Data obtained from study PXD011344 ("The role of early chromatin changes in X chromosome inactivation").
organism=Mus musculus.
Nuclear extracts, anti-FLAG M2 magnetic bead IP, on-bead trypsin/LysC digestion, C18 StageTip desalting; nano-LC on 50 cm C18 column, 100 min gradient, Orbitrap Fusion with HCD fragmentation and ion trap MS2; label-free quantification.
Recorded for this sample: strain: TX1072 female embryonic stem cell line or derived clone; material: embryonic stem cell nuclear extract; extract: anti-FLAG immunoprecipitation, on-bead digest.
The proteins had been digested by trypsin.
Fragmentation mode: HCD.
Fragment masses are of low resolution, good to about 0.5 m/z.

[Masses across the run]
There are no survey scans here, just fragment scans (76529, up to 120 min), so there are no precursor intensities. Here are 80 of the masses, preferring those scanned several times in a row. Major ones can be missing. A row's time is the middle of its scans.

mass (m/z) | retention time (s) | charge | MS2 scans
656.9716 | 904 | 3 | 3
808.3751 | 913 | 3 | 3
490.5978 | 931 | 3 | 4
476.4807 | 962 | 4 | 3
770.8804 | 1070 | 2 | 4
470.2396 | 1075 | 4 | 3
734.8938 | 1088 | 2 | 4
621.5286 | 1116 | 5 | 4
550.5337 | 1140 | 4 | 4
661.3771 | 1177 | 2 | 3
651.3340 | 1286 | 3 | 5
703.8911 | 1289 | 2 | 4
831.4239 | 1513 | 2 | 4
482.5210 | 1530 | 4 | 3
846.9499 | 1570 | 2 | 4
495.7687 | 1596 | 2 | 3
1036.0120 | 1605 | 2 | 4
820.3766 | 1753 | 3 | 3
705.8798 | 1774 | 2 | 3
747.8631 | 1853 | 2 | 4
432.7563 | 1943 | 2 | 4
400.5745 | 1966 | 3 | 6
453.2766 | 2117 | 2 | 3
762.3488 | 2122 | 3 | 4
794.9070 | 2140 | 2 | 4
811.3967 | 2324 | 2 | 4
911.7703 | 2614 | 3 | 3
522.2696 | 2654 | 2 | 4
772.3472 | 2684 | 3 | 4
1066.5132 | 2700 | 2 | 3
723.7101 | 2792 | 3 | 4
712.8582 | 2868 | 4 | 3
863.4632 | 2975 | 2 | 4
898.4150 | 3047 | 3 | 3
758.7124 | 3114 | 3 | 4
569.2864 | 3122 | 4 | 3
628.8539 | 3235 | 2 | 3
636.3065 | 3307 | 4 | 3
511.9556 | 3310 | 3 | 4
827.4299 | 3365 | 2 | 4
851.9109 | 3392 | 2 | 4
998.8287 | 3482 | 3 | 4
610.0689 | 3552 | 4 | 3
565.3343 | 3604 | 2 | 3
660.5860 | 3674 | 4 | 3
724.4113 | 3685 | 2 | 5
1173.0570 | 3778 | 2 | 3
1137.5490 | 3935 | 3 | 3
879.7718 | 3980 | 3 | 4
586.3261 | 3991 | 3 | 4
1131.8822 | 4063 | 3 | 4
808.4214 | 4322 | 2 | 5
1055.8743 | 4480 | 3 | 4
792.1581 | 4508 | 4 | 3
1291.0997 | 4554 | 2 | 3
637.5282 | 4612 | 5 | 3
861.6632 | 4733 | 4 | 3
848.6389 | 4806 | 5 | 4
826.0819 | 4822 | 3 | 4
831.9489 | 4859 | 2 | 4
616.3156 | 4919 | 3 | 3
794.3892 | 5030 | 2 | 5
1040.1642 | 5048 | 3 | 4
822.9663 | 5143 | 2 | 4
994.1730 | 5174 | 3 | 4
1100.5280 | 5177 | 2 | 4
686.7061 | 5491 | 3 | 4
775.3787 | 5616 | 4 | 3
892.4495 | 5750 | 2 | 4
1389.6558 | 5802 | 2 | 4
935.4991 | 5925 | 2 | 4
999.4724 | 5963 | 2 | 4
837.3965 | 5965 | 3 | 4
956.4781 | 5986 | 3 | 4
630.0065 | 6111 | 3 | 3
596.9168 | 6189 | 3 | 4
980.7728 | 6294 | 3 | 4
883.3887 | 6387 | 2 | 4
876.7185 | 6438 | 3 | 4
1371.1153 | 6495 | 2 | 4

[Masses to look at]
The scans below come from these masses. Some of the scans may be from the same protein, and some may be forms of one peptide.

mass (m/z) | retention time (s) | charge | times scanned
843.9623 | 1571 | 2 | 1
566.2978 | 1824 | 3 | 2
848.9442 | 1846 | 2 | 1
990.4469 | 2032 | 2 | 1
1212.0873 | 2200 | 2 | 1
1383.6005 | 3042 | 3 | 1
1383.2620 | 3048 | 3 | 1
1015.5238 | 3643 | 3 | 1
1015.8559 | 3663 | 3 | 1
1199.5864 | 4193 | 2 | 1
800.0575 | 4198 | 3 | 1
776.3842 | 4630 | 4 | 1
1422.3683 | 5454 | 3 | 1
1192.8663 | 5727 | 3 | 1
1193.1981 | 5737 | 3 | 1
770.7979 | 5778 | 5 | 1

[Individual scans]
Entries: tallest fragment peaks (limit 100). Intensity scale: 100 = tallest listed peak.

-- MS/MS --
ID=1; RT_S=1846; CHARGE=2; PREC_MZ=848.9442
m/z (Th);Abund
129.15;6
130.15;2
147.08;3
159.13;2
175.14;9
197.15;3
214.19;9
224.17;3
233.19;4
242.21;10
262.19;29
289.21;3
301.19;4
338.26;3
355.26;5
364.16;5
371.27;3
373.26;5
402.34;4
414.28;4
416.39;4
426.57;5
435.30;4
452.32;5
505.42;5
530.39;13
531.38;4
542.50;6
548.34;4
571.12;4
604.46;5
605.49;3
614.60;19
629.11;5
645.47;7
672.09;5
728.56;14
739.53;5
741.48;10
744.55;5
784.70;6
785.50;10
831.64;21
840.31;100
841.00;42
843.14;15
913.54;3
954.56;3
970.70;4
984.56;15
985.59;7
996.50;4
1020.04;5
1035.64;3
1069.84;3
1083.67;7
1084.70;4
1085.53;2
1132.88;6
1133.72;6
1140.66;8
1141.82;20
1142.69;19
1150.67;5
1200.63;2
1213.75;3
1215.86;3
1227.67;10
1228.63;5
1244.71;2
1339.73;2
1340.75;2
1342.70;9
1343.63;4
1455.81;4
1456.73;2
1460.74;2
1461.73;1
Interpretation: QLLDSGVCHVDKLNR, probability 99%
Peak annotations:
y1	175.14
a2	214.19
b2-H2O	224.17
b2	242.21
y2	289.21
b3-NH3	338.26
b3	355.26
y3	402.34
b4-H2O	452.32
y4	530.39
y4 iso1	531.38
y9++	542.50
y11++	614.60
y5	645.47
y13++	728.56
y6	744.55
precursor-H2O++	840.31
y8	984.56
y8 iso1	985.59
b10-NH3	1035.64
y9	1083.67
y9 iso1	1084.70
y10	1140.66
b11-NH3	1150.67
y11	1227.67
y11 iso1	1228.63
y12	1342.70
y12 iso1	1343.63
y13	1455.81
y13 iso1	1456.73

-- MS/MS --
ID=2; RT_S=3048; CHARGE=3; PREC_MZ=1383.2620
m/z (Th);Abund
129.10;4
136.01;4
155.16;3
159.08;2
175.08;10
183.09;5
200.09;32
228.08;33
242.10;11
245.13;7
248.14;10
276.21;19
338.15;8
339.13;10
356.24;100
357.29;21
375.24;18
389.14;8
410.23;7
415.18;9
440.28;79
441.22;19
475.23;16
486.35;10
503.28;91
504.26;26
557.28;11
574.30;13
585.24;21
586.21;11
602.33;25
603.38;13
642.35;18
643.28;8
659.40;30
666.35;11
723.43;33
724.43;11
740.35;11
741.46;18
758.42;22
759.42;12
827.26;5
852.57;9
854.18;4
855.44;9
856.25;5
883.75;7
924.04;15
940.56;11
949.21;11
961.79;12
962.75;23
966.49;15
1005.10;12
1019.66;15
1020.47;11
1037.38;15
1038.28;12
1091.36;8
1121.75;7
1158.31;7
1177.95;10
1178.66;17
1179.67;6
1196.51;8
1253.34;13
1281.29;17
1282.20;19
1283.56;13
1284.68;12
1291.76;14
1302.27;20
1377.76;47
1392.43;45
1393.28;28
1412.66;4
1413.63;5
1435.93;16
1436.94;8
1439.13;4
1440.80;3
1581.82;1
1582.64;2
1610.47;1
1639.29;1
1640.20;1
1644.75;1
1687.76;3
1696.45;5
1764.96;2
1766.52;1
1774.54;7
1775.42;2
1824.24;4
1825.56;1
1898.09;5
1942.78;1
Interpretation: NLQFVGVNGGYESPSEDSSTAENSEHESTENEGPEPPAR, probability 99%
Peak annotations:
imm. Y	136.01
y1	175.08
a2	200.09
b2	228.08
b3-H2O	338.15
b3-NH3	339.13
b3	356.24
b3 iso1	357.29
y4	440.28
y4 iso1	441.22
a4	475.23
b4-NH3	486.35
b4	503.28
b4 iso1	504.26
b5-NH3	585.24
b5	602.33
b5 iso1	603.38
b6-NH3 or y12++	642.35
b6	659.40
y6	666.35
y7	723.43
y7 iso1	724.43
b7-H2O	740.35
b7-NH3	741.46
b7	758.42
b7 iso1	759.42
y8	852.57
b8-NH3	855.44
b8-NH3 iso1	856.25
y17++	940.56
y9	966.49
y18++	1005.10
y20++	1091.36
y22++	1177.95
y11	1196.51
y12	1283.56
y12 iso1	1284.68
y26++	1392.43
y13	1412.66
y27++	1435.93
b30-H2O++	1582.64

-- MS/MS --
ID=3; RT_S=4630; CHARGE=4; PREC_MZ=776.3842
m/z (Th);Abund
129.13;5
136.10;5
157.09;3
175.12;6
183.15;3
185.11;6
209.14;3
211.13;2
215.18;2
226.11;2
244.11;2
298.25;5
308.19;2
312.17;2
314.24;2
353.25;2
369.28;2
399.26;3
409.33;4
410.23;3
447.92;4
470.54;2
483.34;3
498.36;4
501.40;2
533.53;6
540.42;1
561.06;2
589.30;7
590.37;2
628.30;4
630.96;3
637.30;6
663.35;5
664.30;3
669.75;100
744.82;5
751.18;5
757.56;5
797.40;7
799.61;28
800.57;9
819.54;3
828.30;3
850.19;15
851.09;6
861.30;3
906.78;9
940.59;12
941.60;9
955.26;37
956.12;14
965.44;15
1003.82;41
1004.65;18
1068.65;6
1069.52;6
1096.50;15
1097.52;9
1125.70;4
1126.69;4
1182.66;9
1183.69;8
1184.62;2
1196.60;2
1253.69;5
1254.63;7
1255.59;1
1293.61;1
Interpretation: AHPFTQDPAMPPLTPPN[Deamidated]TLAQLEEACRR, probability 40%; alternatively AHPFTQDPAMPPLTPPNTLAQ[Deamidated]LEEACRR, probability 30%
The doubt is over which residue is modified.
Peak annotations for the leading candidate:
y1-H2O	157.09
y1	175.12
b2	209.14
y2-NH3	314.24
b7++	399.26
b8++	447.92
b9++	483.34
y18+++	669.75
b7	797.40
b16++ or y15++	850.19
y16++	906.78
y17++	955.26
b9	965.44
y18++	1003.82
y19++	1069.52
b10	1096.50
b10 iso1	1097.52

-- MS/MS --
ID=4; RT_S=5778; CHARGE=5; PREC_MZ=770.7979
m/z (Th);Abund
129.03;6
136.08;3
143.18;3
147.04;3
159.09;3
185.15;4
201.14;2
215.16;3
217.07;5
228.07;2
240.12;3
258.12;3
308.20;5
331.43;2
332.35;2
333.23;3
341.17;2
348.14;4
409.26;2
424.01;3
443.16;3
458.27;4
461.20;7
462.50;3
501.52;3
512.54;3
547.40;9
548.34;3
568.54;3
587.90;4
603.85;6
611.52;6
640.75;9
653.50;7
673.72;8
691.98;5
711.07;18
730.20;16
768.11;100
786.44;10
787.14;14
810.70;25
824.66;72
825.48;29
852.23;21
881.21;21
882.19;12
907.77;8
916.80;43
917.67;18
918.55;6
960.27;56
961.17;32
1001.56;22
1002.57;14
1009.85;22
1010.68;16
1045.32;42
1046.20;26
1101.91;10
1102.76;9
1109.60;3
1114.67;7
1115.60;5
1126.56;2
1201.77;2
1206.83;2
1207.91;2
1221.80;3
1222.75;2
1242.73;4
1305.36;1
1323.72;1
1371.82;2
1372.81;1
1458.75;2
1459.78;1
Interpretation: no reliable match

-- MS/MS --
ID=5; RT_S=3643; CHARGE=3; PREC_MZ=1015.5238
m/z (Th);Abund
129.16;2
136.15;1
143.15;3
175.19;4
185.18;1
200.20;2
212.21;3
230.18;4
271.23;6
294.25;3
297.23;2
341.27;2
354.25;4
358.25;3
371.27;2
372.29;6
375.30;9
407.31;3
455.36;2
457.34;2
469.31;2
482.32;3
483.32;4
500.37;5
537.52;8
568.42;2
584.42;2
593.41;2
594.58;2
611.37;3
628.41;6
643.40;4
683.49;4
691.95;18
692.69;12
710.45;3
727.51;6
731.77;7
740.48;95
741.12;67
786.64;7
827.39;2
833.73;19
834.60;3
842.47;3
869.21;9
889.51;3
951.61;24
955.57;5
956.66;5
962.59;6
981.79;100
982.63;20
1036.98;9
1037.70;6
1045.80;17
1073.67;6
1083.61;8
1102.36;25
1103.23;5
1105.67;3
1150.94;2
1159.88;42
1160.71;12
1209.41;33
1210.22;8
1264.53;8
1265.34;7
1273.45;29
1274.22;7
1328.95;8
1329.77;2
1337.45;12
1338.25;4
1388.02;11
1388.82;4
Interpretation: AAQTQQVDLQPQAWPPPDTQVRVDTVR, probability 99%
Peak annotations:
b2	143.15
y1	175.19
b3	271.23
b4-H2O	354.25
y3-NH3	358.25
b4	372.29
y3	375.30
b5-H2O	482.32
b5-NH3	483.32
b5	500.37
y9++	537.52
b6-NH3	611.37
b6	628.41
y11++	643.40
y13++	740.48
y14++	833.73
b8	842.47
y15++	869.21
y17++	981.79
y18++	1045.80
y9	1073.67
b10	1083.61
y19++	1102.36
y20++	1159.88
y21++	1209.41
y22++	1273.45
y23++	1337.45
y24++	1388.02

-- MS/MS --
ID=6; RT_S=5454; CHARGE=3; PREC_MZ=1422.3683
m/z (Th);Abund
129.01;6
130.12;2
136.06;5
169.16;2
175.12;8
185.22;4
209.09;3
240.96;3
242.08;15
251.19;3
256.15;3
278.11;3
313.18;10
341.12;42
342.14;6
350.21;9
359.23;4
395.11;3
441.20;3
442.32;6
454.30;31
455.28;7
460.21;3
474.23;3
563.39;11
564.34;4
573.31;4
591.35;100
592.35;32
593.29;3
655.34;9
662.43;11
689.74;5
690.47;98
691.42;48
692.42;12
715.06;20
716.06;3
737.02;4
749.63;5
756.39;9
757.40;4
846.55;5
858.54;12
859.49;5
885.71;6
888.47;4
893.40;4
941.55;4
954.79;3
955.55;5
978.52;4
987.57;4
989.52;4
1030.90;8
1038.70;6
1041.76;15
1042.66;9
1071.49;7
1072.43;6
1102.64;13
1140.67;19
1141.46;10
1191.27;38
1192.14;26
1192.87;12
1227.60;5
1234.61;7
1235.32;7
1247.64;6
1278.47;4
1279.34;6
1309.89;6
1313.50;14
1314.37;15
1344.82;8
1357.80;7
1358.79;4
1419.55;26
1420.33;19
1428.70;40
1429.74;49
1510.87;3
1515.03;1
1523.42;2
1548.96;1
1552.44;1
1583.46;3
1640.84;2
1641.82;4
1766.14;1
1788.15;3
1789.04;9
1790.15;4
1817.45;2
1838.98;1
Interpretation: [Acetyl]-AQVLHVPAPFPGTPGQASPAAFPSKEPDPPYSVETPYGYR, probability 99%
Peak annotations:
imm. Y	136.06
y1	175.12
b2	242.08
a3	313.18
b3	341.12
y3	395.11
b4	454.30
b4 iso1	455.28
a5	563.39
b5-H2O	573.31
b5	591.35
b5 iso1	592.35
y5	655.34
a6	662.43
b6	690.47
b6 iso1	691.42
y12++	715.06
y6	756.39
y6 iso1	757.40
b8	858.54
b8 iso1	859.49
b9	955.55
y18++	1041.76
y9	1071.49
b10	1102.64
y34+++	1192.87
b26++ or y24++	1313.50
b13	1357.80
b13 iso1	1358.79
b28++	1419.55
y12	1428.70
y14	1640.84

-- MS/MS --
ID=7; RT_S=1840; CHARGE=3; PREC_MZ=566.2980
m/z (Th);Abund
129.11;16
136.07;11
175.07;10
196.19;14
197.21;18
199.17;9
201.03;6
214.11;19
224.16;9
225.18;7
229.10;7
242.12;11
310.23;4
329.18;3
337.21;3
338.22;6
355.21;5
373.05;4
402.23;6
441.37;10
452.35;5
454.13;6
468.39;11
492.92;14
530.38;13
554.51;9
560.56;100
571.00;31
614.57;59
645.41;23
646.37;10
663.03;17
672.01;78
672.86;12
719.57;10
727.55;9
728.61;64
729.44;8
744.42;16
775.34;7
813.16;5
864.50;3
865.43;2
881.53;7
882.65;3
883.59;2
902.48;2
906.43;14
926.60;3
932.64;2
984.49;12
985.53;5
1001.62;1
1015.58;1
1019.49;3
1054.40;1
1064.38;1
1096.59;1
Same neutral mass as scan 1, in a different charge state and at about the same time. The peaks in common include that scan's y1, y3, y4, y5, y6, y8, y11++ and y13++.
Interpretation: QLLDSGVCHVDKLNR, probability 99%
Peak annotations:
y1	175.07
a2	214.11
b2-H2O	224.16
b2	242.12
b3-H2O	337.21
b3-NH3	338.22
b3	355.21
y3	402.23
y7++	441.37
b9-H2O++	468.39
y8++	492.92
y4	530.38
precursor-H2O+++	560.56
y10++	571.00
y11++	614.57
y5	645.41
y5 iso1	646.37
y12-H2O++	663.03
y12++	672.01
y13-H2O++	719.57
y13++	728.61
y6	744.42
y7-NH3	864.50
y7	881.53
y7 iso1	882.65
y8	984.49
y8 iso1	985.53

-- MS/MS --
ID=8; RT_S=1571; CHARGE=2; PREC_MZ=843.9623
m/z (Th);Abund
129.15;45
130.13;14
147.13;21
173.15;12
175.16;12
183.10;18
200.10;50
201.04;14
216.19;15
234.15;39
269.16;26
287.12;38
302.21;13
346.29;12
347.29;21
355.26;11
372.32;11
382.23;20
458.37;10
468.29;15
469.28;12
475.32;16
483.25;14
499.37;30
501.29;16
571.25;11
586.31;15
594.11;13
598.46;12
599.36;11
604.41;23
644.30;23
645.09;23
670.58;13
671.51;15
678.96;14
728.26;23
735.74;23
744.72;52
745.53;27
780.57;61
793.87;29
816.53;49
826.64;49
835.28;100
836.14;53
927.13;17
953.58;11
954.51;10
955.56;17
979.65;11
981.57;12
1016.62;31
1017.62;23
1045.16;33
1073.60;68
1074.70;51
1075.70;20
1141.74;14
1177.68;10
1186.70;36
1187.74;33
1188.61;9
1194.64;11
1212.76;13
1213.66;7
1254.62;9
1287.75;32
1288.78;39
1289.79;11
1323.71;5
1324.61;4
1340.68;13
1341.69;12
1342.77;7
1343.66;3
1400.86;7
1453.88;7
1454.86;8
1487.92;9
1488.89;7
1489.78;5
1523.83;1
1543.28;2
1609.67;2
Interpretation: AQSLTLGHFKEQLSK, probability 99%
Peak annotations:
y1-H2O	129.15
y1	147.13
b2-NH3	183.10
b2	200.10
y2-H2O	216.19
y2	234.15
b3-H2O	269.16
b3	287.12
y3	347.29
a4	372.32
b4-H2O	382.23
y4-NH3	458.37
y4	475.32
b5-H2O	483.25
b5	501.29
y5-H2O or a6	586.31
y10++	594.11
y5	604.41
y11++	644.30
y13++	744.72
precursor-H2O++	835.28
b9	955.56
y8	1016.62
y8 iso1	1017.62
y9	1073.60
y9 iso1	1074.70
y10	1186.70
y10 iso1	1187.74
b11-H2O	1194.64
b11	1212.76
b11 iso1	1213.66
y11	1287.75
b12-NH3	1323.71
b12-NH3 iso1	1324.61
b12	1340.68
b12 iso1	1341.69
y12	1400.86
b13	1453.88
y13	1487.92
y13 iso1	1488.89
b14-NH3	1523.83

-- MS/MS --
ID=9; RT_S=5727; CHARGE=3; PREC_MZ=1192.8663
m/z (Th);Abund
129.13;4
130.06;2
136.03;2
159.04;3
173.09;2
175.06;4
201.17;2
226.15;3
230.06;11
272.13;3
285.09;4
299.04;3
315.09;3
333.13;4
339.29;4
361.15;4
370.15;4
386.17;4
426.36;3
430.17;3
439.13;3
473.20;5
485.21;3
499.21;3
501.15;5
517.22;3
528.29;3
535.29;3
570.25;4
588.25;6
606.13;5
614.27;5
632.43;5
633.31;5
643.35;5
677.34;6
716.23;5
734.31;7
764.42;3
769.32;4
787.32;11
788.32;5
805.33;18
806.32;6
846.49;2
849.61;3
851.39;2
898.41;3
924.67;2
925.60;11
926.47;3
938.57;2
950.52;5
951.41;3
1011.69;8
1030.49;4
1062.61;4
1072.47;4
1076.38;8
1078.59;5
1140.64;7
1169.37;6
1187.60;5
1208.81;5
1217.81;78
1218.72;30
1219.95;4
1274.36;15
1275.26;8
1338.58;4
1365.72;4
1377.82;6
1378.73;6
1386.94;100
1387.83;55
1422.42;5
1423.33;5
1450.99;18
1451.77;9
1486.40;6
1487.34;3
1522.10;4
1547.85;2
Interpretation: DGGMSSAAGAPQLPGEEGDRSQDVWQWMLESER, probability 99%
Peak annotations:
imm. W	159.04
b2	173.09
y1	175.06
b3	230.06
b4	361.15
b5-H2O	430.17
b6-H2O	517.22
b6	535.29
b7-H2O	588.25
b7	606.13
b8	677.34
b9-H2O	716.23
b9	734.31
y6	764.42
b10-H2O	787.32
b10-H2O iso1	788.32
b10	805.33
b10 iso1	806.32
y14++	925.60
y7	950.52
y7 iso1	951.41
y16++	1011.69
b12	1030.49
y17++	1076.38
y8	1078.59
y18++	1140.64
y20++	1217.81
y21++	1274.36
y23++	1386.94
y24++	1422.42
y25++	1450.99
y26++	1486.40

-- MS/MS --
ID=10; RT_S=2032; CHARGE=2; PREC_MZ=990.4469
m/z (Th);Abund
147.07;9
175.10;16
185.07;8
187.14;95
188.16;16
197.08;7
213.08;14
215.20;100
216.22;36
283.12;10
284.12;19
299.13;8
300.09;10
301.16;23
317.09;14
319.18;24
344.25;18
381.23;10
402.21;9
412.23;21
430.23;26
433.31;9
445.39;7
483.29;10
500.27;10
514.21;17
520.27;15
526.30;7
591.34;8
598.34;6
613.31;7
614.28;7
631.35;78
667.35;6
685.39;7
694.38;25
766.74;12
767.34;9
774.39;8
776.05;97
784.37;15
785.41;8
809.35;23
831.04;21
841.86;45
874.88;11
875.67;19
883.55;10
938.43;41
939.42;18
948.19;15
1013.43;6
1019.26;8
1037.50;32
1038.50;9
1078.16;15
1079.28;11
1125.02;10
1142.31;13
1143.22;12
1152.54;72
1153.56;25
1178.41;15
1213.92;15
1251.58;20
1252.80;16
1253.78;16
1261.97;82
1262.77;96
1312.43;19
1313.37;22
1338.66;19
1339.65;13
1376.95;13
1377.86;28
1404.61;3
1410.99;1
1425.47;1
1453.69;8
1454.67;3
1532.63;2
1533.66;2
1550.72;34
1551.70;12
Interpretation: ITSQPDSVDVEDCASSAQK, probability 99%
Peak annotations:
y1	147.07
a2	187.14
b2-H2O	197.08
b2	215.20
b3-H2O	284.12
a4	402.21
b4-H2O	412.23
b4	430.23
y4	433.31
y5	520.27
y6	591.34
y7	694.38
y15++	776.05
y8	809.35
y16-H2O++	831.04
y17++	883.55
y9	938.43
y9 iso1	939.42
y10	1037.50
y10 iso1	1038.50
y11	1152.54
y12	1251.58
y13	1338.66
y13 iso1	1339.65
y14	1453.69
y14 iso1	1454.67
y15-H2O	1532.63
y15	1550.72
y15 iso1	1551.70

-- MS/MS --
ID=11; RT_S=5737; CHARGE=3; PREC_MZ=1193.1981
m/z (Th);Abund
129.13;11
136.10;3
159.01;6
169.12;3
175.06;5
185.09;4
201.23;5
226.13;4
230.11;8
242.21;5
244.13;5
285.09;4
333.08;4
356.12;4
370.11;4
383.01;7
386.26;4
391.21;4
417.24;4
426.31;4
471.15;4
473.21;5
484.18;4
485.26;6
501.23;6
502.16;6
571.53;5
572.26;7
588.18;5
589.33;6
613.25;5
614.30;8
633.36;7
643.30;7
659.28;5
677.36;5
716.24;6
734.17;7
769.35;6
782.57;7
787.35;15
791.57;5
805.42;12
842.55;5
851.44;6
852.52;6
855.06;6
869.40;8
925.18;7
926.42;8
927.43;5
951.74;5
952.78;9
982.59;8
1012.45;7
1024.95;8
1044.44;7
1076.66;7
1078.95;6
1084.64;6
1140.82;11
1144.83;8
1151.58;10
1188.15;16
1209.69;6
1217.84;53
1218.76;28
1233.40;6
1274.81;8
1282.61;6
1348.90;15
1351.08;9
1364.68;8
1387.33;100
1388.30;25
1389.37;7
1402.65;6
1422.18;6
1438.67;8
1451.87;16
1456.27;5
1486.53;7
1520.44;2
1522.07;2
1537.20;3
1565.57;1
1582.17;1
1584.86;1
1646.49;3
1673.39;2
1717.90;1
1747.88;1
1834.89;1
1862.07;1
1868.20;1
Interpretation: DGGMSSAAGAPQLPGEEGDRSQDVWQ[Deamidated]WMLESER, probability 40%; alternatively DGGMSSAAGAPQLPGEEGDRSQ[Deamidated]DVWQWMLESER, probability 15%; alternatively DGGMSSAAGAPQLPGEEGDRSQDVWQWMLESER with an M+1 precursor, probability 10%
Peak annotations for the leading candidate:
imm. W	159.01
y1	175.06
b3	230.11
y3	391.21
b7-H2O	588.18
b8-H2O	659.28
b8	677.36
b9-H2O	716.24
b9	734.17
b10-H2O	787.35
b10	805.42
y17++	1076.66
y18++	1140.82
y20++	1217.84
y21++	1274.81
y10	1364.68
y23++	1387.33

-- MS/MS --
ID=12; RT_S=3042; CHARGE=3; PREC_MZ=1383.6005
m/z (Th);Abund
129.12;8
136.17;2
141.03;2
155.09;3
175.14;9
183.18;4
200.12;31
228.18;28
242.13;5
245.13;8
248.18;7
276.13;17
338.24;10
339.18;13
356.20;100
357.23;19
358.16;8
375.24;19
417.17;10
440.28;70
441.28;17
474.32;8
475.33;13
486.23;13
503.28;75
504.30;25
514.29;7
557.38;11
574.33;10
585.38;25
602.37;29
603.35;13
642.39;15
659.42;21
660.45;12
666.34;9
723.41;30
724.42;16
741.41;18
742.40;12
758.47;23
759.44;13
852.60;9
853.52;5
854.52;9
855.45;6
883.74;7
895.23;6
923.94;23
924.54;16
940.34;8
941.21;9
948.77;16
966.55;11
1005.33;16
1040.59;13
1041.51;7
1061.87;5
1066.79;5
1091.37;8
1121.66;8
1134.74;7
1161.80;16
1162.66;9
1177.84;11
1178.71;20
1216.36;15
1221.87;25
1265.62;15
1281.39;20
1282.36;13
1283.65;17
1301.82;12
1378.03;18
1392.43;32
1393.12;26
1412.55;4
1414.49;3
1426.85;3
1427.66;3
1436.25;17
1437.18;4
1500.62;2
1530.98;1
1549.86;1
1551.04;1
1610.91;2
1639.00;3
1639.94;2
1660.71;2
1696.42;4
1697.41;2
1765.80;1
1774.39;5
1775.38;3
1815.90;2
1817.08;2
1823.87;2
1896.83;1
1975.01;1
Relative to scan 2, this peptide measures about 1.02 Da heavier. Recurring here: that scan's y7, y8, y9, y12, y13, y20++, y26++ and y27++.
Interpretation: NLQFVGVNGGYESPSEDSSTAEN[Deamidated]SEHESTENEGPEPPAR, probability 70%
Peak annotations:
imm. Y	136.17
y1	175.14
a2	200.12
b2	228.18
b3-H2O	338.24
b3-NH3	339.18
b3	356.20
b3 iso1	357.23
y4	440.28
y4 iso1	441.28
a4	475.33
b4-NH3	486.23
b4	503.28
b4 iso1	504.30
a5	574.33
b5-NH3	585.38
b5	602.37
b5 iso1	603.35
b6-NH3 or y12++	642.39
b6	659.42
b6 iso1	660.45
y6	666.34
y7	723.41
y7 iso1	724.42
b7-NH3	741.41
b7	758.47
b7 iso1	759.44
y8	852.60
y8 iso1	853.52
b8-H2O	854.52
y17++ or b18++	941.21
y9	966.55
y20++	1091.37
y22++	1178.71
y35+++	1216.36
y12-H2O or y36+++	1265.62
y12	1283.65
y26++	1392.43
y13	1412.55
y27++	1436.25
y28++	1500.62
y30++	1610.91
y32++	1696.42
y16	1765.80
y34++	1774.39
y35++	1823.87

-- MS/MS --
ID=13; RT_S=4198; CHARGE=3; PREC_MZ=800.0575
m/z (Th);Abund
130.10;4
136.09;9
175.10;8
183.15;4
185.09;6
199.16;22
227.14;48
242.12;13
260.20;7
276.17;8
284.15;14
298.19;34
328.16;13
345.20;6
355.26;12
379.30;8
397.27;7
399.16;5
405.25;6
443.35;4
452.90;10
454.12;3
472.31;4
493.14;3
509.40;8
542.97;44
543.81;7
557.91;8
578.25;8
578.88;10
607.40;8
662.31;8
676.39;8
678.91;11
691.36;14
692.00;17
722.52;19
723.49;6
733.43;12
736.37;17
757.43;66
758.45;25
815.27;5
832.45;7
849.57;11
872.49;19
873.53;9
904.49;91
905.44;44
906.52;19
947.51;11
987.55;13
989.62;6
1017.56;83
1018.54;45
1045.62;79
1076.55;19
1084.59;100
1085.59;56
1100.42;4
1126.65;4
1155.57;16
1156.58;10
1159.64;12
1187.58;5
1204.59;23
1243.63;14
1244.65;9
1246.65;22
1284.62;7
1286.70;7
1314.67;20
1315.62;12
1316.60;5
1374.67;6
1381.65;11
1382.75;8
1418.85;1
Interpretation: SRSELCLDLPEAPDDPAALETR, probability 99%
Peak annotations:
y1	175.10
b2-NH3	227.14
y2	276.17
y7++	379.30
y3	405.25
b8++	452.90
b9++	509.40
y10++	542.97
b10++	557.91
y11++	578.25
b6	676.39
y13++	691.36
y7	757.43
y7 iso1	758.45
y8	872.49
y8 iso1	873.53
b8	904.49
y9	987.55
b9	1017.56
b9 iso1	1018.54
y10	1084.59
y10 iso1	1085.59
y11	1155.57
y11 iso1	1156.58
b11	1243.63
b11 iso1	1244.65
y12	1284.62
b12	1314.67
b12 iso1	1315.62
y13	1381.65
y13 iso1	1382.75

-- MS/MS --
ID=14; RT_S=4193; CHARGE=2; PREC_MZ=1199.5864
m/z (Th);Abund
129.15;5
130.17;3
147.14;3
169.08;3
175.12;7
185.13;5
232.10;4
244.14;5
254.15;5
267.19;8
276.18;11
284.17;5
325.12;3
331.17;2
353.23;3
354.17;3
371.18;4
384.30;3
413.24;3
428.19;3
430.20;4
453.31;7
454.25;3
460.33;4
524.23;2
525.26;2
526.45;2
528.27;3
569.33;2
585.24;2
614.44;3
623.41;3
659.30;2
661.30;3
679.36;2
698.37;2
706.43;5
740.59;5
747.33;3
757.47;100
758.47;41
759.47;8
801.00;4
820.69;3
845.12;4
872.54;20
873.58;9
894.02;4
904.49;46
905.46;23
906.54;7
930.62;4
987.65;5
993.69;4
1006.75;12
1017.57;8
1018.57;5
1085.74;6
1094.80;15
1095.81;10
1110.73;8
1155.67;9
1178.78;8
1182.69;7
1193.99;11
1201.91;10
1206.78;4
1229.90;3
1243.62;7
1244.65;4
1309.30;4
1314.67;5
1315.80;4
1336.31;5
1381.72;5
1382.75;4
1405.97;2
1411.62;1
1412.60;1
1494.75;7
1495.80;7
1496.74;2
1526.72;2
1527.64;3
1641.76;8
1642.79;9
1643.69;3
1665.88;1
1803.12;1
The same neutral mass as scan 13, at another charge and at about the same time. Recurring here: that scan's b12, y1, y2, y7, y8, y9, y11 and y13.
Interpretation: SRSELCLDLPEAPDDPAALETR, probability 99%
Peak annotations:
y1	175.12
b2	244.14
y2	276.18
b3	331.17
b4	460.33
b6-NH3	659.30
y7	757.47
y7 iso1	758.47
y8	872.54
y8 iso1	873.58
b8	904.49
b8 iso1	905.46
y9	987.65
b9	1017.57
b9 iso1	1018.57
y11	1155.67
b11	1243.62
b11 iso1	1244.65
b12	1314.67
b12 iso1	1315.80
y13	1381.72
y13 iso1	1382.75
y14	1494.75
y14 iso1	1495.80
b14	1526.72
b15	1641.76
b15 iso1	1642.79

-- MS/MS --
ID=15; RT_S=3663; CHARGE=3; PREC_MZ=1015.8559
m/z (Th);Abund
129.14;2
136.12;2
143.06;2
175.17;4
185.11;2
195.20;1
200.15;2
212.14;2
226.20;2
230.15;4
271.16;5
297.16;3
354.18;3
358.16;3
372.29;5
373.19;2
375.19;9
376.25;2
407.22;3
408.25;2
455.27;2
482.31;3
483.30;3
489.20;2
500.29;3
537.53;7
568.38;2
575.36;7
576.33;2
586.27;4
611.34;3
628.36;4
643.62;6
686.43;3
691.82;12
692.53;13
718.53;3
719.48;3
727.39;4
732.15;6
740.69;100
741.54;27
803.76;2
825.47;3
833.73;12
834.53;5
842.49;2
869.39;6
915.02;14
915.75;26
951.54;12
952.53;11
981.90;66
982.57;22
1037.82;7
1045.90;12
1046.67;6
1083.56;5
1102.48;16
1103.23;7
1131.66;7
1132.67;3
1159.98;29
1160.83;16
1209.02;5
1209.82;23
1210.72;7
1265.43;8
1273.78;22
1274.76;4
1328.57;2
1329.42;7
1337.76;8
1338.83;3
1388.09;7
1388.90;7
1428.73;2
Relative to scan 5, this peptide measures about 1.00 Da heavier. Recurring here: that scan's y15++, y17++, y18++, y19++, y20++, y21++, y22++ and y23++.
Interpretation: AAQTQQVDLQPQAWPPPDTQ[Deamidated]VRVDTVR, probability 65%; alternatively AAQTQQVDLQPQ[Deamidated]AWPPPDTQVRVDTVR, probability 15%
The doubt is over which residue is modified.
Peak annotations for the leading candidate:
b2	143.06
y1	175.17
b3	271.16
b4-H2O	354.18
b4	372.29
y3	375.19
y3 iso1	376.25
b5-H2O	482.31
b5	500.29
b6-NH3	611.34
b6	628.36
y12++	692.53
y13++	740.69
y14++	833.73
b8	842.49
y15++	869.39
y17++	981.90
y18++	1045.90
b10	1083.56
y19++	1102.48
y20++	1159.98
y21++	1209.82
y22++	1273.78
y23++	1337.76

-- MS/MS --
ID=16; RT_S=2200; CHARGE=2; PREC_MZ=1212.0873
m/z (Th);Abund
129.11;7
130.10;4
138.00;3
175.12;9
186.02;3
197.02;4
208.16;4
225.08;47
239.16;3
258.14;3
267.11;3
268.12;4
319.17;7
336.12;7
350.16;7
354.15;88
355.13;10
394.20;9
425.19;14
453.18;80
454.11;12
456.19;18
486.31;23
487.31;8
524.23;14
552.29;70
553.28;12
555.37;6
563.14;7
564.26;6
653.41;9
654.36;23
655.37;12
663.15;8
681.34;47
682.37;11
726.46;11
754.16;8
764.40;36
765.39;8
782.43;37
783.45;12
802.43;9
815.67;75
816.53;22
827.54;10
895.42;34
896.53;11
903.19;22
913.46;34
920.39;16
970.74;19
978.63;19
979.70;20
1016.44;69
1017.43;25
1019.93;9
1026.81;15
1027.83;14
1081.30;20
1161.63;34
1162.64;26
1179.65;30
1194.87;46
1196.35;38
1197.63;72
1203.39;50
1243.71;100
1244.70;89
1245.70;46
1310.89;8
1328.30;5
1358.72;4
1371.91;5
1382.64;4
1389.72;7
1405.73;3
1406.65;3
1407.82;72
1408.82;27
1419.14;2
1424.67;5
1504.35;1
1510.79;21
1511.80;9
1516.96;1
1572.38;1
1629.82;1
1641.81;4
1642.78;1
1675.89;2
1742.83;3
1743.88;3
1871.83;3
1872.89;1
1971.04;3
Interpretation: SHEVVETMCPLPTATTGNVHTAK, probability 99%
Peak annotations:
y1-H2O	129.11
a2	197.02
b2-NH3	208.16
b2	225.08
y3	319.17
b3-H2O	336.12
b3	354.15
b3 iso1	355.13
a4	425.19
b4	453.18
b4 iso1	454.11
y4	456.19
a5	524.23
b5	552.29
b5 iso1	553.28
y5	555.37
a6 or b12-H2O++	653.41
b6	681.34
b6 iso1	682.37
y7	726.46
b7-H2O	764.40
b7-H2O iso1	765.39
b7	782.43
b7 iso1	783.45
y8	827.54
b8-H2O	895.42
b8-H2O iso1	896.53
b8	913.46
b9	1016.44
b9 iso1	1017.43
y12	1197.63
precursor-H2O++	1203.39
y13	1310.89
y14-H2O	1389.72
b13-H2O	1406.65
y14	1407.82
y14 iso1	1408.82
b13	1424.67
y15	1510.79
y15 iso1	1511.80
y16	1641.81
y16 iso1	1642.78
y17	1742.83
y17 iso1	1743.88
y18	1871.83
y18 iso1	1872.89
y19	1971.04

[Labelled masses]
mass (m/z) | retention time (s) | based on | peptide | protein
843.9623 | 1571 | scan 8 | AQSLTLGHFKEQLSK | Axin2
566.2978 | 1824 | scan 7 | QLLDSGVCHVDKLNR | Kank2
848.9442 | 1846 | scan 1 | QLLDSGVCHVDKLNR | Kank2
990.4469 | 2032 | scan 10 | ITSQPDSVDVEDCASSAQK | Cep72
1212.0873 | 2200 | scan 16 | SHEVVETMCPLPTATTGNVHTAK | Kank2
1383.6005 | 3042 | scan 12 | NLQFVGVNGGYESPSEDSSTAEN[Deamidated]SEHESTENEGPEPPAR (uncertain) | Kank2, if the peptide is right
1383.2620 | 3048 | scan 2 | NLQFVGVNGGYESPSEDSSTAENSEHESTENEGPEPPAR | Kank2
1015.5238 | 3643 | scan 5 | AAQTQQVDLQPQAWPPPDTQVRVDTVR | Kank2
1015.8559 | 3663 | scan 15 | AAQTQQVDLQPQAWPPPDTQ[Deamidated]VRVDTVR (site uncertain) | Kank2
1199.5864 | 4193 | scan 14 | SRSELCLDLPEAPDDPAALETR | Kank2
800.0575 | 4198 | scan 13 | SRSELCLDLPEAPDDPAALETR | Kank2
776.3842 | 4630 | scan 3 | AHPFTQDPAMPPLTPPN[Deamidated]TLAQLEEACRR (only a guess) | Axin2, if the peptide is right
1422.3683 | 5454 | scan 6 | [Acetyl]-AQVLHVPAPFPGTPGQASPAAFPSKEPDPPYSVETPYGYR | Kank2
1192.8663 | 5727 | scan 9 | DGGMSSAAGAPQLPGEEGDRSQDVWQWMLESER | Axin2
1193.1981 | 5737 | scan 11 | DGGMSSAAGAPQLPGEEGDRSQDVWQ[Deamidated]WMLESER (only a guess) | Axin2, if the peptide is right
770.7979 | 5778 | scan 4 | no label | -

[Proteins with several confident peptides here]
- Scans 1, 2, 5, 6, 7, 13, 14, 15 and 16: 6 peptides of KN motif and ankyrin repeat domain-containing protein 2 (Kank2, Q8BX02). These scans cover residues 2-41, 246-267, 307-333, 383-405, 491-529 and 677-691 of its 843 residues. Scan 12 may belong here too.
- Scans 8 and 9: 2 peptides of Axin-2 (Axin2, O88566). These scans cover residues 594-626 and 780-794 of its 840 residues. Scans 3 and 11 may belong here too.